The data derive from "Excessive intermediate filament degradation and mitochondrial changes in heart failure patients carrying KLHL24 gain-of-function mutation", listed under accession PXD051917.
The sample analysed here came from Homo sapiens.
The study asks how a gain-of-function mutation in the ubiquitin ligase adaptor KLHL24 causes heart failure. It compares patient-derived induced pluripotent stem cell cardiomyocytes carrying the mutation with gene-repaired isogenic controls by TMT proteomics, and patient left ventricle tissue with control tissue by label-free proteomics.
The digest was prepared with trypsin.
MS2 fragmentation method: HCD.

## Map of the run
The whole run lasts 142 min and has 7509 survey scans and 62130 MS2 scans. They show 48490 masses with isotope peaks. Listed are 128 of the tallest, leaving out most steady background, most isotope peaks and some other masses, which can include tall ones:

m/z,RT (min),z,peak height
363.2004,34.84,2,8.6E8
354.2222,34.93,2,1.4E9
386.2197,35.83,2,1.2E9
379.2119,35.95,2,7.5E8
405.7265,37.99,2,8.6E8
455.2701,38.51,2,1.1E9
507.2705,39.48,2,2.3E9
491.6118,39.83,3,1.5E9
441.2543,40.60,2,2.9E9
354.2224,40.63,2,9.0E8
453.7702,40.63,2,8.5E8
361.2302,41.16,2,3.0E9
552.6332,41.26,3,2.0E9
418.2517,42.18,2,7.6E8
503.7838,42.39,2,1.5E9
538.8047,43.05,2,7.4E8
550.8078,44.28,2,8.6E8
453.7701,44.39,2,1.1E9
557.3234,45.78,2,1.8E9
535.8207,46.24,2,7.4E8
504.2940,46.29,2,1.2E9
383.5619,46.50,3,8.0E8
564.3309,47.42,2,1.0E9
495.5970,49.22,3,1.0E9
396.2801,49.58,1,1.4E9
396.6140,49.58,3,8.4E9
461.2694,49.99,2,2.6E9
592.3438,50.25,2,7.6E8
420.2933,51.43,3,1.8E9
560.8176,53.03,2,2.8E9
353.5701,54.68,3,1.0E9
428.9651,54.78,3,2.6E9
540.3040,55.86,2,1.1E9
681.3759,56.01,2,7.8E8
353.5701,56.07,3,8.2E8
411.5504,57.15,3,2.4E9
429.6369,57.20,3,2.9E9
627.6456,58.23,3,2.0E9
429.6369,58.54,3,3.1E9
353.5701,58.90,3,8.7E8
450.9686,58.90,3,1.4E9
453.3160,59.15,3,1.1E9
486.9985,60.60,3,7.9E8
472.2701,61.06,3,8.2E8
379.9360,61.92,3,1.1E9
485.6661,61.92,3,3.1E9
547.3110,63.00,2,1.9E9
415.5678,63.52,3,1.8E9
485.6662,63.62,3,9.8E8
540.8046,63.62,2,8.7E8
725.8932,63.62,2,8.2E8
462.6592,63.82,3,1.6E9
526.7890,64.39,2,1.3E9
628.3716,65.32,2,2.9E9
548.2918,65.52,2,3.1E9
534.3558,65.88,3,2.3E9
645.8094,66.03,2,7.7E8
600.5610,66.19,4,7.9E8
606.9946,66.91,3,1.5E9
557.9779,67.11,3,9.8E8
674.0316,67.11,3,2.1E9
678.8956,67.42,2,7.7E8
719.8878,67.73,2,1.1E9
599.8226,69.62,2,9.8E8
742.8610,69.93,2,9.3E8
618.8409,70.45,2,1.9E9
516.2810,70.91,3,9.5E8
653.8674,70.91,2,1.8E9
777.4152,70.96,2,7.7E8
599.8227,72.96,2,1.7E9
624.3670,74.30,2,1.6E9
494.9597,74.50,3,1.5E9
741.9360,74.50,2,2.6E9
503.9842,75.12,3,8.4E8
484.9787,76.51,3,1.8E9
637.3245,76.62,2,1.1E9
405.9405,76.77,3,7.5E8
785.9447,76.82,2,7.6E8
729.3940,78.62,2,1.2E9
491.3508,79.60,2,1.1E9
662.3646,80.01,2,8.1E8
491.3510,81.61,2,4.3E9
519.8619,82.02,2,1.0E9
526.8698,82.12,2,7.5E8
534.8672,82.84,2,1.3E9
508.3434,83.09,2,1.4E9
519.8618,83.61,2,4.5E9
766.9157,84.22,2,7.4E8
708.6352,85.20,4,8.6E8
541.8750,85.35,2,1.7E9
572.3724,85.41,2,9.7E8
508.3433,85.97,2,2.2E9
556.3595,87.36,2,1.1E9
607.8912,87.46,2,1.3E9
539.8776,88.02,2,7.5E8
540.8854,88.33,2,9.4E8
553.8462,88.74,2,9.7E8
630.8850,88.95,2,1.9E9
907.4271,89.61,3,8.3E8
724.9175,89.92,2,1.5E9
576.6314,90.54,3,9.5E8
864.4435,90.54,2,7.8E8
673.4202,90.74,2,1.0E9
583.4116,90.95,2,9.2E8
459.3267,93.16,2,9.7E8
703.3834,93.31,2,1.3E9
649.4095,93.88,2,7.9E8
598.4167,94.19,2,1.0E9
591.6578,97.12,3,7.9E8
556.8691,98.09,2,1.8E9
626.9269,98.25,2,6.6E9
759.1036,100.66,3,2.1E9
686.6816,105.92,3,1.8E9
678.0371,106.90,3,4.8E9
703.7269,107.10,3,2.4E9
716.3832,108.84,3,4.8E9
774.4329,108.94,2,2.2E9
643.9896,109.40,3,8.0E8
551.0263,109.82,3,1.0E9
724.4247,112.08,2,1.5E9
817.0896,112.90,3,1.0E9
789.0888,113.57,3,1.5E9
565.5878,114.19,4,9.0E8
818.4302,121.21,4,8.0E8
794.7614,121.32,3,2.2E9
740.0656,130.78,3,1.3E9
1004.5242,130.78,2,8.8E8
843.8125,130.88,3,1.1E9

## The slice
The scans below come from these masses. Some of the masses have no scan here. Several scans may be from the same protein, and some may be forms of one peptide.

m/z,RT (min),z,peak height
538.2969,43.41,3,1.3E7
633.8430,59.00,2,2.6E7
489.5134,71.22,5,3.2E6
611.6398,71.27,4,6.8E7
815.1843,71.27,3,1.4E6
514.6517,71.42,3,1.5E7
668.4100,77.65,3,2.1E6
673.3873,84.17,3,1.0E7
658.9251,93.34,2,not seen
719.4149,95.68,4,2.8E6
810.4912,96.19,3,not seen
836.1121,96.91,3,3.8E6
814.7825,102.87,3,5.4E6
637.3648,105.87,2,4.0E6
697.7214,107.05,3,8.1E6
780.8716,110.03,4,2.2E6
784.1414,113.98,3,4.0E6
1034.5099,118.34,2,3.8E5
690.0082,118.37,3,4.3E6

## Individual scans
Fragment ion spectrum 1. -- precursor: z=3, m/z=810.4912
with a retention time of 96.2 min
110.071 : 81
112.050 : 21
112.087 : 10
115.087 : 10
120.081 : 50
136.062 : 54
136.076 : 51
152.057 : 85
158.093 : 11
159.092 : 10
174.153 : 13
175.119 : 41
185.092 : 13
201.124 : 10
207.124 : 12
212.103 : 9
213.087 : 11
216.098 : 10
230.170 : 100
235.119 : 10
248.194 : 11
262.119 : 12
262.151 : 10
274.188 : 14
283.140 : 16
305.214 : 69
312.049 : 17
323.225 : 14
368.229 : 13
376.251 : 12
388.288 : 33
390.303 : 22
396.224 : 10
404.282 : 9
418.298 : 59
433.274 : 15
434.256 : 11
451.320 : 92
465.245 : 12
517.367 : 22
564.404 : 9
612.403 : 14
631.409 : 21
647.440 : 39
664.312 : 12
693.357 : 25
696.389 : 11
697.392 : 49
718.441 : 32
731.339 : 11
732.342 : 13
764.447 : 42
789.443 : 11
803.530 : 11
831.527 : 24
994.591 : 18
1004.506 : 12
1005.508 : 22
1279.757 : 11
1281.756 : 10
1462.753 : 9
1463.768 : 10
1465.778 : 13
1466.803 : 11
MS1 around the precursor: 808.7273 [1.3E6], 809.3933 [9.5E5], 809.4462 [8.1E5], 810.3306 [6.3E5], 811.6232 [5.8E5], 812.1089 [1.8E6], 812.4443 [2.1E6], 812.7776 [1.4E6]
Potential peptides: {"[TMTpro]-LVNSLYPDGSK[TMTpro]PVK[TMTpro]": "confident, 99%"}
Protein: Transgelin (TAGLN, Q01995)
Explained peaks:
110.071 : 81 = ?
112.050 : 21 = ?
112.087 : 10 = ?
115.087 : 10 = ?
120.081 : 50 = ?
136.062 : 54 = ?
136.076 : 51 = immonium Y
152.057 : 85 = ?
158.093 : 11 = ?
159.092 : 10 = ?
174.153 : 13 = ?
175.119 : 41 = ?
185.092 : 13 = ?
201.124 : 10 = ?
207.124 : 12 = ?
212.103 : 9 = ?
213.087 : 11 = ?
216.098 : 10 = ?
230.170 : 100 = ?
235.119 : 10 = ?
248.194 : 11 = ?
262.119 : 12 = ?
262.151 : 10 = ?
274.188 : 14 = ?
283.140 : 16 = ?
305.214 : 69 = cleaved tag
312.049 : 17 = ?
323.225 : 14 = ?
368.229 : 13 = ?
376.251 : 12 = ?
388.288 : 33 = ?
390.303 : 22 = a(1)
396.224 : 10 = ?
404.282 : 9 = ?
418.298 : 59 = b(1)
433.274 : 15 = ?
434.256 : 11 = ?
451.320 : 92 = y(1)
465.245 : 12 = ?
517.367 : 22 = b(2)
564.404 : 9 = ?
612.403 : 14 = y(6) 2+
631.409 : 21 = b(3)
647.440 : 39 = y(3)
664.312 : 12 = ?
693.357 : 25 = ?
696.389 : 11 = ?
697.392 : 49 = ?
718.441 : 32 = b(4)
731.339 : 11 = ?
732.342 : 13 = ?
764.447 : 42 = ?
789.443 : 11 = internal-PDGSK[TMTpro]
803.530 : 11 = a(5)
831.527 : 24 = b(5)
994.591 : 18 = b(6)
1004.506 : 12 = ?
1005.508 : 22 = ?
1279.757 : 11 = ?
1281.756 : 10 = ?
1462.753 : 9 = ?
1463.768 : 10 = ?
1465.778 : 13 = ?
1466.803 : 11 = ?

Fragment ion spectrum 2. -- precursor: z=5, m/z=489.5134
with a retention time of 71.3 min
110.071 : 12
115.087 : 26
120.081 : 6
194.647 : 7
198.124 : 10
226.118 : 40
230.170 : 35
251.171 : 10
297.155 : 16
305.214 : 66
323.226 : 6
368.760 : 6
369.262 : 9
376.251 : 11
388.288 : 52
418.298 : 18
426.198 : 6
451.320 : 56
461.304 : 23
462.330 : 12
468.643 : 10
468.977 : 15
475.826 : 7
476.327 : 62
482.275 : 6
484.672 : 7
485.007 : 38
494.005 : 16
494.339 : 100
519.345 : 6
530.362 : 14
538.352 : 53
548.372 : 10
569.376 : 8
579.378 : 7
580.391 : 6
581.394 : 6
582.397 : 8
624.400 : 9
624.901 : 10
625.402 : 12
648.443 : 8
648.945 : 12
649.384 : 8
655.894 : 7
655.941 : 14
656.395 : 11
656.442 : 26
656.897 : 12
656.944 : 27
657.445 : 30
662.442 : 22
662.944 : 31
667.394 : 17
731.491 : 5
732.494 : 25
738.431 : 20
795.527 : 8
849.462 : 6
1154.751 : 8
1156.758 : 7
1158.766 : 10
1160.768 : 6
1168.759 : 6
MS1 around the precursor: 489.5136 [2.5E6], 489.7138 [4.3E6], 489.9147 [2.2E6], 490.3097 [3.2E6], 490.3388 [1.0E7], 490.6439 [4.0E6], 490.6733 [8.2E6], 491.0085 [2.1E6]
Potential peptides: {"[TMTpro]-LTK[TMTpro]PK[TMTpro]PQAESK[TMTpro]": "confident, 99%"}
Protein: Pleiotrophin (PTN, P21246)
Explained peaks:
110.071 : 12 = ?
115.087 : 26 = ?
120.081 : 6 = ?
194.647 : 7 = ?
198.124 : 10 = ?
226.118 : 40 = ?
230.170 : 35 = ?
251.171 : 10 = ?
297.155 : 16 = internal-PQA
305.214 : 66 = cleaved tag
323.226 : 6 = ?
368.760 : 6 = ?
369.262 : 9 = ?
376.251 : 11 = ?
388.288 : 52 = ?
418.298 : 18 = b(1)
426.198 : 6 = internal-PQAE
451.320 : 56 = y(1)
461.304 : 23 = ?
462.330 : 12 = ?
468.643 : 10 = ?
468.977 : 15 = ?
475.826 : 7 = ?
476.327 : 62 = b(3) 2+
482.275 : 6 = y(6) 2+
484.672 : 7 = ?
485.007 : 38 = ?
494.005 : 16 = ?
494.339 : 100 = b(5) 3+
519.345 : 6 = b(2)
530.362 : 14 = ?
538.352 : 53 = y(2)
548.372 : 10 = ?
569.376 : 8 = b(7) 3+
579.378 : 7 = ?
580.391 : 6 = ?
581.394 : 6 = ?
582.397 : 8 = ?
624.400 : 9 = ?
624.901 : 10 = ?
625.402 : 12 = ?
648.443 : 8 = ?
648.945 : 12 = ?
649.384 : 8 = y(3)-H2O
655.894 : 7 = ?
655.941 : 14 = ?
656.395 : 11 = ?
656.442 : 26 = ?
656.897 : 12 = ?
656.944 : 27 = ?
657.445 : 30 = ?
662.442 : 22 = ?
662.944 : 31 = ?
667.394 : 17 = y(3)
731.491 : 5 = ?
732.494 : 25 = b(5)-NH3 2+
738.431 : 20 = y(4)
795.527 : 8 = ?
849.462 : 6 = y(5)-NH3
1154.751 : 8 = ?
1156.758 : 7 = ?
1158.766 : 10 = ?
1160.768 : 6 = ?
1168.759 : 6 = ?

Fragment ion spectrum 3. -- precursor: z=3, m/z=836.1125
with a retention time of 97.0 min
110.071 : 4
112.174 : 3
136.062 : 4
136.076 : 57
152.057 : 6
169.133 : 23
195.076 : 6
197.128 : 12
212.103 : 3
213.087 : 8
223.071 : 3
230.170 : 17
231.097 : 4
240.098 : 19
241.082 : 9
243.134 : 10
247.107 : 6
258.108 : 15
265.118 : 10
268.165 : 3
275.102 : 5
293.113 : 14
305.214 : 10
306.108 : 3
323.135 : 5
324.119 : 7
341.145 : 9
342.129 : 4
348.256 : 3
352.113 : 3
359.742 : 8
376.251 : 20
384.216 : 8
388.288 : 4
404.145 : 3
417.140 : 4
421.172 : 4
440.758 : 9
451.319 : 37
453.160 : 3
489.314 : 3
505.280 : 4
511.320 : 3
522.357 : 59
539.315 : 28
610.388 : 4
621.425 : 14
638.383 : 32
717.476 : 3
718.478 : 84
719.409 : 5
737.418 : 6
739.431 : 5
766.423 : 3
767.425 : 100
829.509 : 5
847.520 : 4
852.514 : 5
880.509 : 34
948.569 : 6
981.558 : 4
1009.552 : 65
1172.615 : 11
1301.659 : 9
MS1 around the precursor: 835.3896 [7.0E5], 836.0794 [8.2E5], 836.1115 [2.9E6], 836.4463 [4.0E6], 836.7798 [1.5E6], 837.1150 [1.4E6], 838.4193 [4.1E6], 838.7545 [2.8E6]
Potential peptides: {"[TMTpro]-AYVEIEYEQETEPVAK[TMTpro]": "confident, 99%"}
Protein: Protein MAK16 homolog (MAK16, Q9BXY0)
Explained peaks:
110.071 : 4 = ?
112.174 : 3 = ?
136.062 : 4 = ?
136.076 : 57 = immonium Y
152.057 : 6 = ?
169.133 : 23 = internal-PV-CO
195.076 : 6 = ?
197.128 : 12 = internal-PV
212.103 : 3 = ?
213.087 : 8 = internal-ET-H2O
223.071 : 3 = ?
230.170 : 17 = ?
231.097 : 4 = internal-ET
240.098 : 19 = internal-EQ-H2O
241.082 : 9 = ?
243.134 : 10 = internal-EI
247.107 : 6 = ?
258.108 : 15 = internal-EQ
265.118 : 10 = internal-EY-CO
268.165 : 3 = internal-PVA
275.102 : 5 = internal-EY-H2O
293.113 : 14 = internal-EY
305.214 : 10 = cleaved tag
306.108 : 3 = ?
323.135 : 5 = ?
324.119 : 7 = ?
341.145 : 9 = ?
342.129 : 4 = ?
348.256 : 3 = a(1)
352.113 : 3 = ?
359.742 : 8 = y(4) 2+
376.251 : 20 = b(1)
384.216 : 8 = ?
388.288 : 4 = ?
404.145 : 3 = ?
417.140 : 4 = ?
421.172 : 4 = internal-YEQ
440.758 : 9 = ?
451.319 : 37 = y(1)
453.160 : 3 = ?
489.314 : 3 = ?
505.280 : 4 = ?
511.320 : 3 = a(2)
522.357 : 59 = y(2)
539.315 : 28 = b(2)
610.388 : 4 = a(3)
621.425 : 14 = y(3)
638.383 : 32 = b(3)
717.476 : 3 = ?
718.478 : 84 = y(4)
719.409 : 5 = ?
737.418 : 6 = ?
739.431 : 5 = a(4)
766.423 : 3 = ?
767.425 : 100 = b(4)
829.509 : 5 = y(5)-H2O
847.520 : 4 = y(5)
852.514 : 5 = a(5)
880.509 : 34 = b(5)
948.569 : 6 = y(6)
981.558 : 4 = a(6)
1009.552 : 65 = b(6)
1172.615 : 11 = b(7)
1301.659 : 9 = b(8)

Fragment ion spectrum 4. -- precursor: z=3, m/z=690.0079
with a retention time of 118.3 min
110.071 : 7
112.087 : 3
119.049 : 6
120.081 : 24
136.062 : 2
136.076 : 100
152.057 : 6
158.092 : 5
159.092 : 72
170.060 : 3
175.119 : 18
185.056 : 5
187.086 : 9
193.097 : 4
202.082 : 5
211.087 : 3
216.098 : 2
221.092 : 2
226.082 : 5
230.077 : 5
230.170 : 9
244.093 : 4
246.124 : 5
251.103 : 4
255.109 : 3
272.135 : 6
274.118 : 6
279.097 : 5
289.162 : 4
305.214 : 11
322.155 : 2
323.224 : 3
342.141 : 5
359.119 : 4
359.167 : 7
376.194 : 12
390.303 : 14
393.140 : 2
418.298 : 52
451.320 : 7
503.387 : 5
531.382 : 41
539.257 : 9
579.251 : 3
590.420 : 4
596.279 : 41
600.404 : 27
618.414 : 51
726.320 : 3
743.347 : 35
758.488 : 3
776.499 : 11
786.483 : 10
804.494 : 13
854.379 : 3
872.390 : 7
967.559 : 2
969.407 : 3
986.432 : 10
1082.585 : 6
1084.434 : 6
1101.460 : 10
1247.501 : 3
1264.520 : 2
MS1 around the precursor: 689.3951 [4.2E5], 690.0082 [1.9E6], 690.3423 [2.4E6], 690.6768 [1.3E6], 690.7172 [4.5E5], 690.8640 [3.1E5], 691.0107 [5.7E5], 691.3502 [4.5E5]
Potential peptides: {"[TMTpro]-LISWYDNEFGYSNR": "confident, 99%"}
Protein: Glyceraldehyde-3-phosphate dehydrogenase (GAPDH, P04406)
Explained peaks:
110.071 : 7 = ?
112.087 : 3 = immonium R-NH3
119.049 : 6 = ?
120.081 : 24 = immonium F
136.062 : 2 = ?
136.076 : 100 = immonium Y
152.057 : 6 = ?
158.092 : 5 = y(1)-NH3
159.092 : 72 = immonium W
170.060 : 3 = ?
175.119 : 18 = y(1)
185.056 : 5 = ?
187.086 : 9 = ?
193.097 : 4 = internal-GY-CO
202.082 : 5 = internal-SN
211.087 : 3 = ?
216.098 : 2 = internal-NE-CO
221.092 : 2 = internal-GY
226.082 : 5 = internal-NE-H2O
230.077 : 5 = internal-DN
230.170 : 9 = ?
244.093 : 4 = internal-NE
246.124 : 5 = internal-SW-CO
251.103 : 4 = internal-YS
255.109 : 3 = ?
272.135 : 6 = y(2)-NH3
274.118 : 6 = internal-SW
279.097 : 5 = internal-YD
289.162 : 4 = y(2)
305.214 : 11 = cleaved tag
322.155 : 2 = ?
323.224 : 3 = ?
342.141 : 5 = ?
359.119 : 4 = internal-DNE
359.167 : 7 = y(3)-NH3
376.194 : 12 = y(3)
390.303 : 14 = a(1)
393.140 : 2 = internal-YDN
418.298 : 52 = b(1)
451.320 : 7 = ?
503.387 : 5 = a(2)
531.382 : 41 = b(2)
539.257 : 9 = y(4)
579.251 : 3 = y(5)-NH3
590.420 : 4 = a(3)
596.279 : 41 = y(5)
600.404 : 27 = b(3)-H2O
618.414 : 51 = b(3)
726.320 : 3 = y(6)-NH3
743.347 : 35 = y(6)
758.488 : 3 = ?
776.499 : 11 = a(4)
786.483 : 10 = b(4)-H2O
804.494 : 13 = b(4)
854.379 : 3 = y(7)-H2O
872.390 : 7 = y(7)
967.559 : 2 = b(5)
969.407 : 3 = y(8)-NH3
986.432 : 10 = y(8)
1082.585 : 6 = b(6)
1084.434 : 6 = y(9)-NH3
1101.460 : 10 = y(9)
1247.501 : 3 = y(10)-NH3
1264.520 : 2 = y(10)

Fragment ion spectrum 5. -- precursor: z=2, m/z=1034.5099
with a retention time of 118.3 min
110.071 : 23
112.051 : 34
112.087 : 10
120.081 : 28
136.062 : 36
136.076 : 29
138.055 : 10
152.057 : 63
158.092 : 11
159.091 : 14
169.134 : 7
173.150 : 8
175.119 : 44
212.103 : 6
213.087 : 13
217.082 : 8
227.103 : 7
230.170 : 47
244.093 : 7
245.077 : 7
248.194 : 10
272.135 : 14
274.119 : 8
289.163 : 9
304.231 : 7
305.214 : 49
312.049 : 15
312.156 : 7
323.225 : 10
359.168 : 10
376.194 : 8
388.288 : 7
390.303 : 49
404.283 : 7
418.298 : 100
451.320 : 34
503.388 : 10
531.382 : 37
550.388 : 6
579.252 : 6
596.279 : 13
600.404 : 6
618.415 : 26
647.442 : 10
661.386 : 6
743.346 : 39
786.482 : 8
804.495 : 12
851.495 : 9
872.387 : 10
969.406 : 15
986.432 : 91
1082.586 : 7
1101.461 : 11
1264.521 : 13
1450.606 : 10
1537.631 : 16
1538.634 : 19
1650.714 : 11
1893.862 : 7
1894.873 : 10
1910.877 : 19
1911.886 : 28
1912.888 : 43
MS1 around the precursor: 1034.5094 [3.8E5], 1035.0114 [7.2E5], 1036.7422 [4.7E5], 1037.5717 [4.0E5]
The same neutral mass as scan 4, at another charge and at about the same time. Recurring here: that scan's y(2), y(3), y(5), y(6), y(7), y(8), y(9) and y(10).
Potential peptides: {"[TMTpro]-LISWYDNEFGYSNR": "confident, 99%"}
Protein: Glyceraldehyde-3-phosphate dehydrogenase (GAPDH, P04406)
Explained peaks:
110.071 : 23 = ?
112.051 : 34 = ?
112.087 : 10 = immonium R-NH3
120.081 : 28 = immonium F
136.062 : 36 = ?
136.076 : 29 = immonium Y
138.055 : 10 = ?
152.057 : 63 = ?
158.092 : 11 = y(1)-NH3
159.091 : 14 = immonium W
169.134 : 7 = ?
173.150 : 8 = ?
175.119 : 44 = y(1)
212.103 : 6 = ?
213.087 : 13 = ?
217.082 : 8 = ?
227.103 : 7 = ?
230.170 : 47 = ?
244.093 : 7 = internal-NE
245.077 : 7 = ?
248.194 : 10 = ?
272.135 : 14 = y(2)-NH3
274.119 : 8 = internal-SW
289.163 : 9 = y(2)
304.231 : 7 = ?
305.214 : 49 = cleaved tag
312.049 : 15 = ?
312.156 : 7 = ?
323.225 : 10 = ?
359.168 : 10 = y(3)-NH3
376.194 : 8 = y(3)
388.288 : 7 = ?
390.303 : 49 = a(1)
404.283 : 7 = ?
418.298 : 100 = b(1)
451.320 : 34 = ?
503.388 : 10 = a(2)
531.382 : 37 = b(2)
550.388 : 6 = ?
579.252 : 6 = y(5)-NH3
596.279 : 13 = y(5)
600.404 : 6 = b(3)-H2O
618.415 : 26 = b(3)
647.442 : 10 = ?
661.386 : 6 = ?
743.346 : 39 = y(6)
786.482 : 8 = b(4)-H2O
804.495 : 12 = b(4)
851.495 : 9 = ?
872.387 : 10 = y(7)
969.406 : 15 = y(8)-NH3
986.432 : 91 = y(8)
1082.586 : 7 = b(6)
1101.461 : 11 = y(9)
1264.521 : 13 = y(10)
1450.606 : 10 = y(11)
1537.631 : 16 = y(12)
1538.634 : 19 = y(12) isotope
1650.714 : 11 = y(13)
1893.862 : 7 = ?
1894.873 : 10 = ?
1910.877 : 19 = ?
1911.886 : 28 = ?
1912.888 : 43 = ?

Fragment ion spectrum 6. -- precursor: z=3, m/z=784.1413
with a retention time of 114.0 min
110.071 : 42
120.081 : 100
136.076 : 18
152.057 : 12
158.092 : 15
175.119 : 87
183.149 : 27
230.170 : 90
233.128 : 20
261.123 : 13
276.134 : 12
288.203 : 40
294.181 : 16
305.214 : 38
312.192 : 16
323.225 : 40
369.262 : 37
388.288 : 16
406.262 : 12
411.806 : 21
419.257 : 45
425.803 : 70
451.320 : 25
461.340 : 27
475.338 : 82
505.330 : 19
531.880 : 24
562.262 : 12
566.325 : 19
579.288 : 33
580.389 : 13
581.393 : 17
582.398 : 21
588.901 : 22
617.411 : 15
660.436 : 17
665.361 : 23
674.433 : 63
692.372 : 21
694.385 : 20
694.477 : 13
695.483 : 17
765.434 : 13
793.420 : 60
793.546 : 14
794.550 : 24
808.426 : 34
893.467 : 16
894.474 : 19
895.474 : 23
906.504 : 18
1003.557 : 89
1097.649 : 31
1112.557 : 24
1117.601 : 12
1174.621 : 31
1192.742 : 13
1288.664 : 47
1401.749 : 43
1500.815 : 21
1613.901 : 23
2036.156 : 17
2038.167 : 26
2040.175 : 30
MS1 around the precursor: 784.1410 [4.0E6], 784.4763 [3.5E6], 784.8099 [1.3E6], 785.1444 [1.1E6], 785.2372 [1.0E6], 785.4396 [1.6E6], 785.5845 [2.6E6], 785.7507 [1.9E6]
Potential peptides: {"[TMTpro]-K[TMTpro]LVINGNPITIFQER": "confident, 99%"}
Protein: Glyceraldehyde-3-phosphate dehydrogenase (GAPDH, P04406)
Explained peaks:
110.071 : 42 = ?
120.081 : 100 = immonium F
136.076 : 18 = ?
152.057 : 12 = ?
158.092 : 15 = y(1)-NH3
175.119 : 87 = y(1)
183.149 : 27 = ?
230.170 : 90 = ?
233.128 : 20 = ?
261.123 : 13 = ?
276.134 : 12 = internal-FQ
288.203 : 40 = ?
294.181 : 16 = internal-PIT-H2O
305.214 : 38 = cleaved tag
312.192 : 16 = internal-PIT
323.225 : 40 = ?
369.262 : 37 = b(1) 2+
388.288 : 16 = ?
406.262 : 12 = ?
411.806 : 21 = ?
419.257 : 45 = ?
425.803 : 70 = b(2) 2+
451.320 : 25 = ?
461.340 : 27 = ?
475.338 : 82 = b(3) 2+
505.330 : 19 = ?
531.880 : 24 = b(4) 2+
562.262 : 12 = y(4)-NH3
566.325 : 19 = ?
579.288 : 33 = y(4)
580.389 : 13 = b(5)-NH3 2+
581.393 : 17 = ?
582.398 : 21 = ?
588.901 : 22 = b(5) 2+
617.411 : 15 = b(6) 2+
660.436 : 17 = ?
665.361 : 23 = ?
674.433 : 63 = b(7) 2+
692.372 : 21 = y(5)
694.385 : 20 = ?
694.477 : 13 = ?
695.483 : 17 = ?
765.434 : 13 = ?
793.420 : 60 = y(6)
793.546 : 14 = ?
794.550 : 24 = ?
808.426 : 34 = ?
893.467 : 16 = ?
894.474 : 19 = ?
895.474 : 23 = ?
906.504 : 18 = y(7)
1003.557 : 89 = y(8)
1097.649 : 31 = ?
1112.557 : 24 = ?
1117.601 : 12 = y(9)
1174.621 : 31 = y(10)
1192.742 : 13 = ?
1288.664 : 47 = y(11)
1401.749 : 43 = y(12)
1500.815 : 21 = y(13)
1613.901 : 23 = y(14)
2036.156 : 17 = ?
2038.167 : 26 = ?
2040.175 : 30 = ?

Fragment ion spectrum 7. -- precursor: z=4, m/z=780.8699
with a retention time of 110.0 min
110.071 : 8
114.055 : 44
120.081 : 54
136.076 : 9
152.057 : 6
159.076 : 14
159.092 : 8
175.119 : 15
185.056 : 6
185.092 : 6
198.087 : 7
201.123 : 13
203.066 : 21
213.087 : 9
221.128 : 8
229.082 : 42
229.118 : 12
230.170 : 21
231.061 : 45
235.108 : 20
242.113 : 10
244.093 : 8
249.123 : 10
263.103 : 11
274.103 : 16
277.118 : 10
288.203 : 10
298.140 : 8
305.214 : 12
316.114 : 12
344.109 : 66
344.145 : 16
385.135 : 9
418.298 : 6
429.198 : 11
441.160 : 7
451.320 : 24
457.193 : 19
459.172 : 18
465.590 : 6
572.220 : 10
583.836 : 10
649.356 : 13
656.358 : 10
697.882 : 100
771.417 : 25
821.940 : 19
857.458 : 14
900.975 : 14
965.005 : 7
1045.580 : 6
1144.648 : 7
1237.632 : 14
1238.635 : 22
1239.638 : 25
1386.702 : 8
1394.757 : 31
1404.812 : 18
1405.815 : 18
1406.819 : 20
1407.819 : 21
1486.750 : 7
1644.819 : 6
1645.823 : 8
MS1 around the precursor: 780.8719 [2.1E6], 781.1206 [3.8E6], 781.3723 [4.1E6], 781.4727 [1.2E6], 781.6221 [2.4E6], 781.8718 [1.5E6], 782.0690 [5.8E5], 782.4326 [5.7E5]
Potential peptides: {"[Acetyl]-ADDLDFETGDAGASATFPMQC[Carbamidomethyl]SALRK[TMTpro]": "confident, 99%"}
Protein: Eukaryotic translation initiation factor 5A-1 (EIF5A, P63241) (or a close relative)
Explained peaks:
110.071 : 8 = ?
114.055 : 44 = b(1)
120.081 : 54 = immonium F
136.076 : 9 = ?
152.057 : 6 = ?
159.076 : 14 = internal-TG
159.092 : 8 = ?
175.119 : 15 = ?
185.056 : 6 = ?
185.092 : 6 = ?
198.087 : 7 = ?
201.123 : 13 = internal-DL-CO
203.066 : 21 = internal-DD-CO
213.087 : 9 = ?
221.128 : 8 = internal-TF-CO
229.082 : 42 = b(2)
229.118 : 12 = internal-DL
230.170 : 21 = ?
231.061 : 45 = internal-DD
235.108 : 20 = internal-DF-CO
242.113 : 10 = ?
244.093 : 8 = internal-GDA
249.123 : 10 = internal-TF
263.103 : 11 = internal-DF
274.103 : 16 = internal-TGD
277.118 : 10 = internal-FE
288.203 : 10 = ?
298.140 : 8 = ?
305.214 : 12 = cleaved tag
316.114 : 12 = a(3)
344.109 : 66 = b(3)
344.145 : 16 = internal-DDL
385.135 : 9 = ?
418.298 : 6 = ?
429.198 : 11 = a(4)
441.160 : 7 = ?
451.320 : 24 = y(1)
457.193 : 19 = b(4)
459.172 : 18 = internal-DDLD
465.590 : 6 = y(9) 3+
572.220 : 10 = b(5)
583.836 : 10 = y(7) 2+
649.356 : 13 = y(8) 2+
656.358 : 10 = ?
697.882 : 100 = y(9) 2+
771.417 : 25 = y(10) 2+
821.940 : 19 = y(11) 2+
857.458 : 14 = y(12) 2+
900.975 : 14 = y(13) 2+
965.005 : 7 = y(15) 2+
1045.580 : 6 = ?
1144.648 : 7 = ?
1237.632 : 14 = ?
1238.635 : 22 = ?
1239.638 : 25 = ?
1386.702 : 8 = ?
1394.757 : 31 = y(9)
1404.812 : 18 = ?
1405.815 : 18 = ?
1406.819 : 20 = ?
1407.819 : 21 = ?
1486.750 : 7 = ?
1644.819 : 6 = ?
1645.823 : 8 = ?

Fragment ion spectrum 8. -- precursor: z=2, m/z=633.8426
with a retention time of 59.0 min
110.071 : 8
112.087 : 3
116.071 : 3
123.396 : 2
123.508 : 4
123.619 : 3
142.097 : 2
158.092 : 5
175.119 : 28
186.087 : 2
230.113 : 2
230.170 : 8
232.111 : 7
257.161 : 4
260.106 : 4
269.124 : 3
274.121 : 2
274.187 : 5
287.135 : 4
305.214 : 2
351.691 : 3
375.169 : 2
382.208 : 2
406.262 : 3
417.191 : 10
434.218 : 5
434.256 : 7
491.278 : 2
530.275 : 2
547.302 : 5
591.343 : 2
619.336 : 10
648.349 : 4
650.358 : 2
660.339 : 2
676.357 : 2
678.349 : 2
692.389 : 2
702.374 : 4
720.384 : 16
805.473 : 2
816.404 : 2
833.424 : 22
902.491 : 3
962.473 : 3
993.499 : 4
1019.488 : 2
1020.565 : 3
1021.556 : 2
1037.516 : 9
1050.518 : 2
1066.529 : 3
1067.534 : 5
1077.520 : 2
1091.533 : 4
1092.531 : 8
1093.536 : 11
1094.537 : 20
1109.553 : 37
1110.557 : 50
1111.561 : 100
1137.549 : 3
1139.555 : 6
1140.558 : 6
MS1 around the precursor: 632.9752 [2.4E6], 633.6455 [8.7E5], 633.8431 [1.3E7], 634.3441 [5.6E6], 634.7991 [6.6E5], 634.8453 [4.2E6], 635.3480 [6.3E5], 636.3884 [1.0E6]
Potential peptides: {"[TMTpro]-EGQTIC[Carbamidomethyl]VR": "confident, 99%"}
Protein: Protein arginine N-methyltransferase 5 (PRMT5, O14744)
Explained peaks:
110.071 : 8 = ?
112.087 : 3 = immonium R-NH3
116.071 : 3 = ?
123.396 : 2 = ?
123.508 : 4 = ?
123.619 : 3 = ?
142.097 : 2 = ?
158.092 : 5 = y(1)-NH3
175.119 : 28 = y(1)
186.087 : 2 = ?
230.113 : 2 = ?
230.170 : 8 = ?
232.111 : 7 = ?
257.161 : 4 = y(2)-NH3
260.106 : 4 = ?
269.124 : 3 = internal-GQT-H2O
274.121 : 2 = ?
274.187 : 5 = y(2)
287.135 : 4 = internal-GQT
305.214 : 2 = cleaved tag
351.691 : 3 = ?
375.169 : 2 = internal-TIC[Carbamidomethyl]
382.208 : 2 = ?
406.262 : 3 = a(1)
417.191 : 10 = y(3)-NH3
434.218 : 5 = y(3)
434.256 : 7 = b(1)
491.278 : 2 = b(2)
530.275 : 2 = y(4)-NH3
547.302 : 5 = y(4)
591.343 : 2 = a(3)
619.336 : 10 = b(3)
648.349 : 4 = y(5)
650.358 : 2 = ?
660.339 : 2 = ?
676.357 : 2 = ?
678.349 : 2 = ?
692.389 : 2 = a(4)
702.374 : 4 = b(4)-H2O
720.384 : 16 = b(4)
805.473 : 2 = ?
816.404 : 2 = y(7)-NH3
833.424 : 22 = y(7)
902.491 : 3 = ?
962.473 : 3 = ?
993.499 : 4 = b(6)
1019.488 : 2 = ?
1020.565 : 3 = ?
1021.556 : 2 = ?
1037.516 : 9 = ?
1050.518 : 2 = ?
1066.529 : 3 = ?
1067.534 : 5 = ?
1077.520 : 2 = ?
1091.533 : 4 = ?
1092.531 : 8 = ?
1093.536 : 11 = ?
1094.537 : 20 = ?
1109.553 : 37 = ?
1110.557 : 50 = ?
1111.561 : 100 = ?
1137.549 : 3 = ?
1139.555 : 6 = ?
1140.558 : 6 = ?

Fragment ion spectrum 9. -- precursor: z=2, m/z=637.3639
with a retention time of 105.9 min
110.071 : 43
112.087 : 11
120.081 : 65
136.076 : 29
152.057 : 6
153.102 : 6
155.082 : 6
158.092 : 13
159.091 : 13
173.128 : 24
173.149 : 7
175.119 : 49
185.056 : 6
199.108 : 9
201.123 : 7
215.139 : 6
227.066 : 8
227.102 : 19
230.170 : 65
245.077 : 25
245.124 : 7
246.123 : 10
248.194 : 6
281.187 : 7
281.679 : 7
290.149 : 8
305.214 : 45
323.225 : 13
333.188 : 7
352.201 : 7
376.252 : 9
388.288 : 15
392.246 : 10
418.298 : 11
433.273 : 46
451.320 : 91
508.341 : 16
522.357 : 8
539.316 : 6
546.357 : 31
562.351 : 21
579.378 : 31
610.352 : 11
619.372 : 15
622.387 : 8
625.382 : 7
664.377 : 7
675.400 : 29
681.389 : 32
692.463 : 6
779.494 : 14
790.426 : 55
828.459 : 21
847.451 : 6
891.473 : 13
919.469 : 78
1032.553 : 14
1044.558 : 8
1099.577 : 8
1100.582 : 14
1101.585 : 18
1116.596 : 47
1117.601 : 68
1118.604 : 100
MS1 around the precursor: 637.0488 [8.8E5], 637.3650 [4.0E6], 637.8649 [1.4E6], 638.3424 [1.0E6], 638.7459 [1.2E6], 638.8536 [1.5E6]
Potential peptides: {"[TMTpro]-SFAAFLASR": "confident, 99%"}
Protein: Major facilitator superfamily domain-containing protein 10 (MFSD10, Q14728)
Explained peaks:
110.071 : 43 = ?
112.087 : 11 = immonium R-NH3
120.081 : 65 = immonium F
136.076 : 29 = ?
152.057 : 6 = ?
153.102 : 6 = ?
155.082 : 6 = ?
158.092 : 13 = y(1)-NH3
159.091 : 13 = ?
173.128 : 24 = ?
173.149 : 7 = ?
175.119 : 49 = y(1)
185.056 : 6 = ?
199.108 : 9 = ?
201.123 : 7 = ?
215.139 : 6 = ?
227.066 : 8 = ?
227.102 : 19 = ?
230.170 : 65 = ?
245.077 : 25 = ?
245.124 : 7 = y(2)-NH3
246.123 : 10 = ?
248.194 : 6 = ?
281.187 : 7 = ?
281.679 : 7 = ?
290.149 : 8 = ?
305.214 : 45 = cleaved tag
323.225 : 13 = ?
333.188 : 7 = y(3)
352.201 : 7 = ?
376.252 : 9 = ?
388.288 : 15 = ?
392.246 : 10 = b(1)
418.298 : 11 = ?
433.273 : 46 = ?
451.320 : 91 = ?
508.341 : 16 = ?
522.357 : 8 = ?
539.316 : 6 = b(2)
546.357 : 31 = ?
562.351 : 21 = ?
579.378 : 31 = ?
610.352 : 11 = b(3)
619.372 : 15 = ?
622.387 : 8 = ?
625.382 : 7 = ?
664.377 : 7 = y(6)
675.400 : 29 = ?
681.389 : 32 = b(4)
692.463 : 6 = ?
779.494 : 14 = ?
790.426 : 55 = ?
828.459 : 21 = b(5)
847.451 : 6 = ?
891.473 : 13 = ?
919.469 : 78 = ?
1032.553 : 14 = ?
1044.558 : 8 = ?
1099.577 : 8 = ?
1100.582 : 14 = ?
1101.585 : 18 = ?
1116.596 : 47 = ?
1117.601 : 68 = ?
1118.604 : 100 = ?

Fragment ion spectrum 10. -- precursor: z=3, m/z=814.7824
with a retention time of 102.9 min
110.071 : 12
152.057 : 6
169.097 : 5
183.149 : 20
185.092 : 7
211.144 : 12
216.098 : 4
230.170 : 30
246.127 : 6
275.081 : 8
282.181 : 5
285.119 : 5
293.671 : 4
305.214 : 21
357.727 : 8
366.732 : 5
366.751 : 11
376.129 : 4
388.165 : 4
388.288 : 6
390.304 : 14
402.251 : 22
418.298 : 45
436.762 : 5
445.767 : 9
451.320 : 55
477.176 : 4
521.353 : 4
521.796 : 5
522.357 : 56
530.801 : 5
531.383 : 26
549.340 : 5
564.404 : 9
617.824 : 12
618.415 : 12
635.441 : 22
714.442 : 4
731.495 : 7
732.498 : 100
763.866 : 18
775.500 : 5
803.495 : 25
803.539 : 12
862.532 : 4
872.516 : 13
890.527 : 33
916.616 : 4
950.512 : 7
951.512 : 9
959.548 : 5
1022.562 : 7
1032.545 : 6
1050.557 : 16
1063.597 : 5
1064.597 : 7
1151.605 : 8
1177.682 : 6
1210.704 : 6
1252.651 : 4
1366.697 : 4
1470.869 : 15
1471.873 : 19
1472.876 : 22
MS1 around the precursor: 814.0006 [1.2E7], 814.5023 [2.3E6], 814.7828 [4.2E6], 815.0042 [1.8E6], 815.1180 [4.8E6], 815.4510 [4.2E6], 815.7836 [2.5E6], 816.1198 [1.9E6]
Potential peptides: {"[TMTpro]-IISNASC[Carbamidomethyl]TTNC[Carbamidomethyl]LAPLAK[TMTpro]": "confident, 99%"}
Protein: Glyceraldehyde-3-phosphate dehydrogenase (GAPDH, P04406)
Explained peaks:
110.071 : 12 = ?
152.057 : 6 = ?
169.097 : 5 = internal-AP
183.149 : 20 = internal-PL-CO
185.092 : 7 = ?
211.144 : 12 = internal-PL
216.098 : 4 = internal-TN
230.170 : 30 = ?
246.127 : 6 = ?
275.081 : 8 = internal-NC[Carbamidomethyl]
282.181 : 5 = internal-LAP
285.119 : 5 = ?
293.671 : 4 = ?
305.214 : 21 = cleaved tag
357.727 : 8 = ?
366.732 : 5 = ?
366.751 : 11 = y(4) 2+
376.129 : 4 = internal-TNC[Carbamidomethyl]
388.165 : 4 = internal-NC[Carbamidomethyl]L
388.288 : 6 = ?
390.304 : 14 = a(1)
402.251 : 22 = ?
418.298 : 45 = b(1)
436.762 : 5 = ?
445.767 : 9 = ?
451.320 : 55 = y(1)
477.176 : 4 = internal-C[Carbamidomethyl]TTN
521.353 : 4 = ?
521.796 : 5 = ?
522.357 : 56 = y(2)
530.801 : 5 = ?
531.383 : 26 = b(2)
549.340 : 5 = ?
564.404 : 9 = ?
617.824 : 12 = ?
618.415 : 12 = b(3)
635.441 : 22 = y(3)
714.442 : 4 = b(4)-H2O
731.495 : 7 = ?
732.498 : 100 = y(4)
763.866 : 18 = ?
775.500 : 5 = a(5)
803.495 : 25 = b(5)
803.539 : 12 = ?
862.532 : 4 = a(6)
872.516 : 13 = b(6)-H2O
890.527 : 33 = b(6)
916.616 : 4 = y(6)
950.512 : 7 = ?
951.512 : 9 = ?
959.548 : 5 = ?
1022.562 : 7 = a(7)
1032.545 : 6 = b(7)-H2O
1050.557 : 16 = b(7)
1063.597 : 5 = ?
1064.597 : 7 = ?
1151.605 : 8 = b(8)
1177.682 : 6 = ?
1210.704 : 6 = ?
1252.651 : 4 = b(9)
1366.697 : 4 = b(10)
1470.869 : 15 = ?
1471.873 : 19 = ?
1472.876 : 22 = ?

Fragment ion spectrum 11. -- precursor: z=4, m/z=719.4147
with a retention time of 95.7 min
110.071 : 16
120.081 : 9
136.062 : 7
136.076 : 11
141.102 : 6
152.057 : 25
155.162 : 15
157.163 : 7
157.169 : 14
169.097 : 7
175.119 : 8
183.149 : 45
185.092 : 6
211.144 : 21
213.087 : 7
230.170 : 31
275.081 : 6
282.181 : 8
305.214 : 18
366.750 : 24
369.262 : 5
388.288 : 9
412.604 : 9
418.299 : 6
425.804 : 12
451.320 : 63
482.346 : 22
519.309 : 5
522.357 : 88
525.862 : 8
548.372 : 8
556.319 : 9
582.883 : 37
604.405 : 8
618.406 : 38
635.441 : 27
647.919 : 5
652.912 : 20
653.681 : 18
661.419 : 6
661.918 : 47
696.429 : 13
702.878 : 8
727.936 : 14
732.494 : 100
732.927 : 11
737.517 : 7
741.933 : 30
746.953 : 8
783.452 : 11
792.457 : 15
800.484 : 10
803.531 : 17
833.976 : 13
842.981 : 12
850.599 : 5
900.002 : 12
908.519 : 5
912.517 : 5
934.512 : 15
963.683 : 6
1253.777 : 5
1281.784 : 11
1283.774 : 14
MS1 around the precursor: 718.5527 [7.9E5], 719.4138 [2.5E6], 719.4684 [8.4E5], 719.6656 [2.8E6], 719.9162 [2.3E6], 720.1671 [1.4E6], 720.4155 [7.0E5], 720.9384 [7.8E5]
Compared with scan 10, the neutral mass is about 432.30 Da heavier. The peaks in common include that scan's y(1), y(2), y(3), y(4) and y(4) 2+. Shifted by that mass: that scan's b(1) to 850.599 (b(2) here), b(2) to 963.683 (b(3) here).
Potential peptides: {"[TMTpro]-K[TMTpro]IISNASC[Carbamidomethyl]TTNC[Carbamidomethyl]LAPLAK[TMTpro]": "confident, 99%"}
Protein: Glyceraldehyde-3-phosphate dehydrogenase (GAPDH, P04406)
Explained peaks:
110.071 : 16 = ?
120.081 : 9 = ?
136.062 : 7 = ?
136.076 : 11 = ?
141.102 : 6 = internal-AP-CO
152.057 : 25 = ?
155.162 : 15 = ?
157.163 : 7 = ?
157.169 : 14 = ?
169.097 : 7 = internal-AP
175.119 : 8 = ?
183.149 : 45 = internal-PL-CO
185.092 : 6 = ?
211.144 : 21 = internal-PL
213.087 : 7 = ?
230.170 : 31 = ?
275.081 : 6 = internal-NC[Carbamidomethyl]
282.181 : 8 = internal-LAP
305.214 : 18 = cleaved tag
366.750 : 24 = y(4) 2+
369.262 : 5 = b(1) 2+
388.288 : 9 = ?
412.604 : 9 = ?
418.299 : 6 = ?
425.804 : 12 = b(2) 2+
451.320 : 63 = y(1)
482.346 : 22 = b(3) 2+
519.309 : 5 = ?
522.357 : 88 = y(2)
525.862 : 8 = b(4) 2+
548.372 : 8 = ?
556.319 : 9 = ?
582.883 : 37 = b(5) 2+
604.405 : 8 = ?
618.406 : 38 = b(6) 2+
635.441 : 27 = y(3)
647.919 : 5 = ?
652.912 : 20 = b(7)-H2O 2+
653.681 : 18 = ?
661.419 : 6 = ?
661.918 : 47 = b(7) 2+
696.429 : 13 = ?
702.878 : 8 = ?
727.936 : 14 = ?
732.494 : 100 = y(4)
732.927 : 11 = b(8)-H2O 2+
737.517 : 7 = b(1)
741.933 : 30 = b(8) 2+
746.953 : 8 = ?
783.452 : 11 = b(9)-H2O 2+
792.457 : 15 = b(9) 2+
800.484 : 10 = ?
803.531 : 17 = y(5)
833.976 : 13 = b(10)-H2O 2+
842.981 : 12 = b(10) 2+
850.599 : 5 = b(2)
900.002 : 12 = b(11) 2+
908.519 : 5 = ?
912.517 : 5 = ?
934.512 : 15 = ?
963.683 : 6 = b(3)
1253.777 : 5 = ?
1281.784 : 11 = ?
1283.774 : 14 = ?

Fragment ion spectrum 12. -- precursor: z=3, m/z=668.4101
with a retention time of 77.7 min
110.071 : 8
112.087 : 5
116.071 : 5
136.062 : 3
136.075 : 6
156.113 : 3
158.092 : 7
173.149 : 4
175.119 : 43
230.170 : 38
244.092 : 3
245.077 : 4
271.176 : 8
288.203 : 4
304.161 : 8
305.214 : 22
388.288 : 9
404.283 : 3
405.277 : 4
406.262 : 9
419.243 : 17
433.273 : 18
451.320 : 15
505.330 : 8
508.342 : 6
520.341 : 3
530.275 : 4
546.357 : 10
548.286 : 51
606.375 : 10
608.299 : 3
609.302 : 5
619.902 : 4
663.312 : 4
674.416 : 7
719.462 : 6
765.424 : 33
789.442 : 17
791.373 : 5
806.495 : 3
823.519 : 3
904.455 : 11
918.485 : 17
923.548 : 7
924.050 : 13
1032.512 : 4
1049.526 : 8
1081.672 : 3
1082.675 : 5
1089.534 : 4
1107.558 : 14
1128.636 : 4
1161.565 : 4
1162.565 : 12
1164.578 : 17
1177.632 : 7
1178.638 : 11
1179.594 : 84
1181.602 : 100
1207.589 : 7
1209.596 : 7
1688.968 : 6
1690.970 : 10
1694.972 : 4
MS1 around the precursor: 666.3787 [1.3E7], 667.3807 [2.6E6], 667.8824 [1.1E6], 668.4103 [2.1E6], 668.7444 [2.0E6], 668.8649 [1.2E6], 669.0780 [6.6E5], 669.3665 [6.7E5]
Potential peptides: {"[TMTpro]-TVTISK[TMTpro]PC[Carbamidomethyl]GK[TMTpro]": "probable, 90%"}
Protein: Pleiotrophin (PTN, P21246)
Explained peaks:
110.071 : 8 = ?
112.087 : 5 = ?
116.071 : 5 = ?
136.062 : 3 = ?
136.075 : 6 = ?
156.113 : 3 = ?
158.092 : 7 = ?
173.149 : 4 = ?
175.119 : 43 = ?
230.170 : 38 = ?
244.092 : 3 = ?
245.077 : 4 = ?
271.176 : 8 = ?
288.203 : 4 = ?
304.161 : 8 = ?
305.214 : 22 = cleaved tag
388.288 : 9 = ?
404.283 : 3 = ?
405.277 : 4 = ?
406.262 : 9 = b(1)
419.243 : 17 = ?
433.273 : 18 = ?
451.320 : 15 = y(1)
505.330 : 8 = b(2)
508.342 : 6 = y(2)
520.341 : 3 = ?
530.275 : 4 = ?
546.357 : 10 = ?
548.286 : 51 = ?
606.375 : 10 = b(3)
608.299 : 3 = ?
609.302 : 5 = ?
619.902 : 4 = b(6) 2+
663.312 : 4 = ?
674.416 : 7 = ?
719.462 : 6 = b(4)
765.424 : 33 = y(4)
789.442 : 17 = ?
791.373 : 5 = ?
806.495 : 3 = b(5)
823.519 : 3 = ?
904.455 : 11 = ?
918.485 : 17 = ?
923.548 : 7 = ?
924.050 : 13 = ?
1032.512 : 4 = ?
1049.526 : 8 = ?
1081.672 : 3 = ?
1082.675 : 5 = ?
1089.534 : 4 = ?
1107.558 : 14 = ?
1128.636 : 4 = ?
1161.565 : 4 = ?
1162.565 : 12 = ?
1164.578 : 17 = ?
1177.632 : 7 = ?
1178.638 : 11 = ?
1179.594 : 84 = ?
1181.602 : 100 = ?
1207.589 : 7 = ?
1209.596 : 7 = ?
1688.968 : 6 = ?
1690.970 : 10 = ?
1694.972 : 4 = ?
Apparently also in the isolation window: [TMTpro]-QLQDEMLR/2 at m/z 668.86, with 175.119 (y(1)), 288.203 (y(2)), 419.243 (y(3)), 546.357 (b(2)), 548.286 (y(4)), 663.312 (y(5)), 674.416 (b(3)), 789.442 (b(4)), 791.373 (y(6)), 904.455 (y(7)), 918.485 (b(5)), 1049.526 (b(6))

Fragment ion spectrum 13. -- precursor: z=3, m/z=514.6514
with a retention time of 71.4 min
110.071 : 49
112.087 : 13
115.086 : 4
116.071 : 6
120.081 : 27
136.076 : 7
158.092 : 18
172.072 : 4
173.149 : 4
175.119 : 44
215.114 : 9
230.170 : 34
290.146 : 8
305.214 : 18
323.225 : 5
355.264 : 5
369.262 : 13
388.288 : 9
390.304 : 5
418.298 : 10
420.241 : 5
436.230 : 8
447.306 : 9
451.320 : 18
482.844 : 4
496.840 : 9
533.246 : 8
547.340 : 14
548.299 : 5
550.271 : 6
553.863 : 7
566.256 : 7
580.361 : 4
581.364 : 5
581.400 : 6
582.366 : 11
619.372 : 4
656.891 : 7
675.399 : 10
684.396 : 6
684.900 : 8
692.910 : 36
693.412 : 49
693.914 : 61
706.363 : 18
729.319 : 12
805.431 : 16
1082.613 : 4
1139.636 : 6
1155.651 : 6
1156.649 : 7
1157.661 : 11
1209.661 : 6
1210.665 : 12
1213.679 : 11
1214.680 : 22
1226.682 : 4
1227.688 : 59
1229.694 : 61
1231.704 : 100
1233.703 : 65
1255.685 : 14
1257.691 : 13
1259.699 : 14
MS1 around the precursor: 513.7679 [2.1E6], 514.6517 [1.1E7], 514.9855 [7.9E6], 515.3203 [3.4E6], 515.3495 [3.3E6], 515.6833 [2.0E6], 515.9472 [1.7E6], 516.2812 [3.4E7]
Potential peptides: {"[TMTpro]-K[TMTpro]VGVNGFGR": "confident, 99%"}
Protein: Glyceraldehyde-3-phosphate dehydrogenase (GAPDH, P04406)
Explained peaks:
110.071 : 49 = ?
112.087 : 13 = immonium R-NH3
115.086 : 4 = ?
116.071 : 6 = ?
120.081 : 27 = immonium F
136.076 : 7 = ?
158.092 : 18 = y(1)-NH3
172.072 : 4 = ?
173.149 : 4 = ?
175.119 : 44 = y(1)
215.114 : 9 = y(2)-NH3
230.170 : 34 = ?
290.146 : 8 = ?
305.214 : 18 = cleaved tag
323.225 : 5 = ?
355.264 : 5 = ?
369.262 : 13 = b(1) 2+
388.288 : 9 = ?
390.304 : 5 = ?
418.298 : 10 = ?
420.241 : 5 = ?
436.230 : 8 = y(4)
447.306 : 9 = b(3) 2+
451.320 : 18 = ?
482.844 : 4 = ?
496.840 : 9 = b(4) 2+
533.246 : 8 = y(5)-NH3
547.340 : 14 = ?
548.299 : 5 = ?
550.271 : 6 = y(5)
553.863 : 7 = b(5) 2+
566.256 : 7 = ?
580.361 : 4 = ?
581.364 : 5 = ?
581.400 : 6 = ?
582.366 : 11 = ?
619.372 : 4 = ?
656.891 : 7 = ?
675.399 : 10 = ?
684.396 : 6 = ?
684.900 : 8 = ?
692.910 : 36 = ?
693.412 : 49 = ?
693.914 : 61 = ?
706.363 : 18 = y(7)
729.319 : 12 = ?
805.431 : 16 = y(8)
1082.613 : 4 = ?
1139.636 : 6 = ?
1155.651 : 6 = ?
1156.649 : 7 = ?
1157.661 : 11 = ?
1209.661 : 6 = ?
1210.665 : 12 = ?
1213.679 : 11 = ?
1214.680 : 22 = ?
1226.682 : 4 = ?
1227.688 : 59 = ?
1229.694 : 61 = ?
1231.704 : 100 = ?
1233.703 : 65 = ?
1255.685 : 14 = ?
1257.691 : 13 = ?
1259.699 : 14 = ?

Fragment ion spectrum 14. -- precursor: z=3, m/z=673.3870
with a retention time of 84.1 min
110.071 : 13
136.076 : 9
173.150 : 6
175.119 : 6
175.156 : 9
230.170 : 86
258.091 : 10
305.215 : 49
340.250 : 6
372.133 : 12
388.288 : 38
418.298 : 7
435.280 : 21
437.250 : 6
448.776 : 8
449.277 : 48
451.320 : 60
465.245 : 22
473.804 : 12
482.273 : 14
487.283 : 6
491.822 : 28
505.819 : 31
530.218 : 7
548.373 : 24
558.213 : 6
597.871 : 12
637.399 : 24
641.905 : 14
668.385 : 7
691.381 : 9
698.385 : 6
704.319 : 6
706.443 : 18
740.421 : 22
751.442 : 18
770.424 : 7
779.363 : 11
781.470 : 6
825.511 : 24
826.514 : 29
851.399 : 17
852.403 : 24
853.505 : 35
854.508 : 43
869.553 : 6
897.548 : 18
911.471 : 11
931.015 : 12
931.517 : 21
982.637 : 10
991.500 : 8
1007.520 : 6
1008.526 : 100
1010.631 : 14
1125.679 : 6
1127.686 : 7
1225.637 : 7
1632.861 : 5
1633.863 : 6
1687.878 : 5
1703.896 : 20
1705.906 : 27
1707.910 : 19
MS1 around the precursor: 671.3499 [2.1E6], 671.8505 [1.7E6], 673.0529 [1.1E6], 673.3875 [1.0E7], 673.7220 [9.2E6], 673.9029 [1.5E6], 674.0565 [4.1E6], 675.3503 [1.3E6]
Potential peptides: {"[TMTpro]-C[Carbamidomethyl]K[TMTpro]IPC[Carbamidomethyl]NWK[TMTpro]": "confident, 99%"}
Protein: Pleiotrophin (PTN, P21246)
Explained peaks:
110.071 : 13 = ?
136.076 : 9 = ?
173.150 : 6 = ?
175.119 : 6 = ?
175.156 : 9 = ?
230.170 : 86 = ?
258.091 : 10 = ?
305.215 : 49 = cleaved tag
340.250 : 6 = ?
372.133 : 12 = internal-PC[Carbamidomethyl]N
388.288 : 38 = ?
418.298 : 7 = ?
435.280 : 21 = ?
437.250 : 6 = a(1)
448.776 : 8 = ?
449.277 : 48 = b(2) 2+
451.320 : 60 = y(1)
465.245 : 22 = b(1)
473.804 : 12 = ?
482.273 : 14 = ?
487.283 : 6 = ?
491.822 : 28 = ?
505.819 : 31 = b(3) 2+
530.218 : 7 = ?
548.373 : 24 = ?
558.213 : 6 = internal-PC[Carbamidomethyl]NW
597.871 : 12 = ?
637.399 : 24 = y(2)
641.905 : 14 = ?
668.385 : 7 = ?
691.381 : 9 = b(6) 2+
698.385 : 6 = ?
704.319 : 6 = ?
706.443 : 18 = ?
740.421 : 22 = ?
751.442 : 18 = y(3)
770.424 : 7 = ?
779.363 : 11 = ?
781.470 : 6 = ?
825.511 : 24 = ?
826.514 : 29 = ?
851.399 : 17 = ?
852.403 : 24 = ?
853.505 : 35 = ?
854.508 : 43 = ?
869.553 : 6 = a(2)
897.548 : 18 = b(2)
911.471 : 11 = y(4)
931.015 : 12 = ?
931.517 : 21 = ?
982.637 : 10 = a(3)
991.500 : 8 = y(5)-NH3
1007.520 : 6 = ?
1008.526 : 100 = y(5)
1010.631 : 14 = b(3)
1125.679 : 6 = ?
1127.686 : 7 = ?
1225.637 : 7 = ?
1632.861 : 5 = ?
1633.863 : 6 = ?
1687.878 : 5 = ?
1703.896 : 20 = ?
1705.906 : 27 = ?
1707.910 : 19 = ?

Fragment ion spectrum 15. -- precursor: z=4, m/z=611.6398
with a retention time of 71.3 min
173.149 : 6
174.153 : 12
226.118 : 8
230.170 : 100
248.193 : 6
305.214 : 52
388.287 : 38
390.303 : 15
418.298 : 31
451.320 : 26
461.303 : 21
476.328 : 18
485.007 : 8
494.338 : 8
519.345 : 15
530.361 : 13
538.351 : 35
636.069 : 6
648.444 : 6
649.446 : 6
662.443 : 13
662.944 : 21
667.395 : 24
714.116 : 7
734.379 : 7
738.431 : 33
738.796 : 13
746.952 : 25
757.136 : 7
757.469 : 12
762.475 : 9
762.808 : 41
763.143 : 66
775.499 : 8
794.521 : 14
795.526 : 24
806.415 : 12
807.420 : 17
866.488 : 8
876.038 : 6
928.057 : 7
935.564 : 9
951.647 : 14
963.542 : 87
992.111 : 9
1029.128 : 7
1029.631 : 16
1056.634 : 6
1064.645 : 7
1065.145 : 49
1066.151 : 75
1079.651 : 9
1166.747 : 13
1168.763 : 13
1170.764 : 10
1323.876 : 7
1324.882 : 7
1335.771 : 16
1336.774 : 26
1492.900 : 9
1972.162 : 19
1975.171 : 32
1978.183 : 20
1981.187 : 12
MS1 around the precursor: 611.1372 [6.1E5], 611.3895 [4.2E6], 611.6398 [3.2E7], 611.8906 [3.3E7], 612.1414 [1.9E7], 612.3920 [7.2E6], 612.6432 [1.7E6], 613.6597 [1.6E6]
The same neutral mass as scan 2, at another charge and at about the same time. Shared peaks include scan 2's b(1), b(2), b(3) 2+, b(5) 3+, y(1), y(2), y(3) and y(4).
Potential peptides: {"[TMTpro]-LTK[TMTpro]PK[TMTpro]PQAESK[TMTpro]": "confident, 99%"}
Protein: Pleiotrophin (PTN, P21246)
Explained peaks:
173.149 : 6 = ?
174.153 : 12 = ?
226.118 : 8 = ?
230.170 : 100 = ?
248.193 : 6 = ?
305.214 : 52 = cleaved tag
388.287 : 38 = ?
390.303 : 15 = a(1)
418.298 : 31 = b(1)
451.320 : 26 = y(1)
461.303 : 21 = ?
476.328 : 18 = b(3) 2+
485.007 : 8 = ?
494.338 : 8 = b(5) 3+
519.345 : 15 = b(2)
530.361 : 13 = ?
538.351 : 35 = y(2)
636.069 : 6 = b(9) 3+
648.444 : 6 = ?
649.446 : 6 = ?
662.443 : 13 = ?
662.944 : 21 = ?
667.395 : 24 = y(3)
714.116 : 7 = ?
734.379 : 7 = ?
738.431 : 33 = y(4)
738.796 : 13 = ?
746.952 : 25 = y(8) 2+
757.136 : 7 = ?
757.469 : 12 = ?
762.475 : 9 = ?
762.808 : 41 = ?
763.143 : 66 = ?
775.499 : 8 = ?
794.521 : 14 = ?
795.526 : 24 = ?
806.415 : 12 = ?
807.420 : 17 = ?
866.488 : 8 = y(5)
876.038 : 6 = ?
928.057 : 7 = ?
935.564 : 9 = ?
951.647 : 14 = b(3)
963.542 : 87 = y(6)
992.111 : 9 = ?
1029.128 : 7 = ?
1029.631 : 16 = ?
1056.634 : 6 = ?
1064.645 : 7 = ?
1065.145 : 49 = ?
1066.151 : 75 = ?
1079.651 : 9 = ?
1166.747 : 13 = ?
1168.763 : 13 = ?
1170.764 : 10 = ?
1323.876 : 7 = ?
1324.882 : 7 = ?
1335.771 : 16 = ?
1336.774 : 26 = ?
1492.900 : 9 = y(8)
1972.162 : 19 = ?
1975.171 : 32 = ?
1978.183 : 20 = ?
1981.187 : 12 = ?

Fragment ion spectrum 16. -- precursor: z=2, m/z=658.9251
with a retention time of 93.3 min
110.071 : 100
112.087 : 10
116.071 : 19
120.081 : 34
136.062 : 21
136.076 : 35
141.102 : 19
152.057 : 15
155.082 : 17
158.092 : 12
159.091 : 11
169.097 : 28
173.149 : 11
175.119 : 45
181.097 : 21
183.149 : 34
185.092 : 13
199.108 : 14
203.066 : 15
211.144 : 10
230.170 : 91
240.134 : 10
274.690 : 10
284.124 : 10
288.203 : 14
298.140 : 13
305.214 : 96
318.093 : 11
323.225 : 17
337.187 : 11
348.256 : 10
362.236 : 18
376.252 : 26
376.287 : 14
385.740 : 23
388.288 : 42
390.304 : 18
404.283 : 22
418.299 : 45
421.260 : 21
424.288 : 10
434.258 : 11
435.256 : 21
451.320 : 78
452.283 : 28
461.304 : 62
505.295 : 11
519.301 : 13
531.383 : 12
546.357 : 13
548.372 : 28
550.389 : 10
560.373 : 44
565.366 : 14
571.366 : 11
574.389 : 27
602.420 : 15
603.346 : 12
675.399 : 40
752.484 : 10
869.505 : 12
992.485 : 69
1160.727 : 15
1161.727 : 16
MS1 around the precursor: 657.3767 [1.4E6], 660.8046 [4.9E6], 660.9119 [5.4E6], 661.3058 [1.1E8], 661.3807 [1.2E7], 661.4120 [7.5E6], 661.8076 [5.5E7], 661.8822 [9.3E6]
Potential peptides: no reliable match

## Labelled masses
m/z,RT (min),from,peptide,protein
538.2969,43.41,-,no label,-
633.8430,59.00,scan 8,[TMTpro]-EGQTIC[Carbamidomethyl]VR,PRMT5
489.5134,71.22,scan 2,[TMTpro]-LTK[TMTpro]PK[TMTpro]PQAESK[TMTpro],PTN
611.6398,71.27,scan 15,[TMTpro]-LTK[TMTpro]PK[TMTpro]PQAESK[TMTpro],PTN
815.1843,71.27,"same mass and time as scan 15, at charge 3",[TMTpro]-LTK[TMTpro]PK[TMTpro]PQAESK[TMTpro],PTN
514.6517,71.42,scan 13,[TMTpro]-K[TMTpro]VGVNGFGR,GAPDH
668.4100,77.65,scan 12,[TMTpro]-TVTISK[TMTpro]PC[Carbamidomethyl]GK[TMTpro],PTN
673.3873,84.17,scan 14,[TMTpro]-C[Carbamidomethyl]K[TMTpro]IPC[Carbamidomethyl]NWK[TMTpro],PTN
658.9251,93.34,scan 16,no label,-
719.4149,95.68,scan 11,[TMTpro]-K[TMTpro]IISNASC[Carbamidomethyl]TTNC[Carbamidomethyl]LAPLAK[TMTpro],GAPDH
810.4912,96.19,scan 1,[TMTpro]-LVNSLYPDGSK[TMTpro]PVK[TMTpro],TAGLN
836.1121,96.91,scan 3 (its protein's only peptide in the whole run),[TMTpro]-AYVEIEYEQETEPVAK[TMTpro],MAK16 (rests on one peptide)
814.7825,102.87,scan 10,[TMTpro]-IISNASC[Carbamidomethyl]TTNC[Carbamidomethyl]LAPLAK[TMTpro],GAPDH
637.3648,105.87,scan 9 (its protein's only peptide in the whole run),[TMTpro]-SFAAFLASR,MFSD10 (rests on one peptide)
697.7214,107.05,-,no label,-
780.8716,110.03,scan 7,[Acetyl]-ADDLDFETGDAGASATFPMQC[Carbamidomethyl]SALRK[TMTpro],EIF5A (or a close relative)
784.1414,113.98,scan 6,[TMTpro]-K[TMTpro]LVINGNPITIFQER,GAPDH
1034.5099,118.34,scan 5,[TMTpro]-LISWYDNEFGYSNR,GAPDH
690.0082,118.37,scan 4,[TMTpro]-LISWYDNEFGYSNR,GAPDH

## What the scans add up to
- Scans 2, 12, 14 and 15: 3 peptides of Pleiotrophin (PTN, P21246). These scans cover residues 85-92 and 134-154 of its 168 residues.
- Scans 4, 5, 6, 10, 11 and 13: 5 peptides of Glyceraldehyde-3-phosphate dehydrogenase (GAPDH, P04406). These scans cover residues 5-13, 66-80, 145-162 and 310-323 of its 335 residues.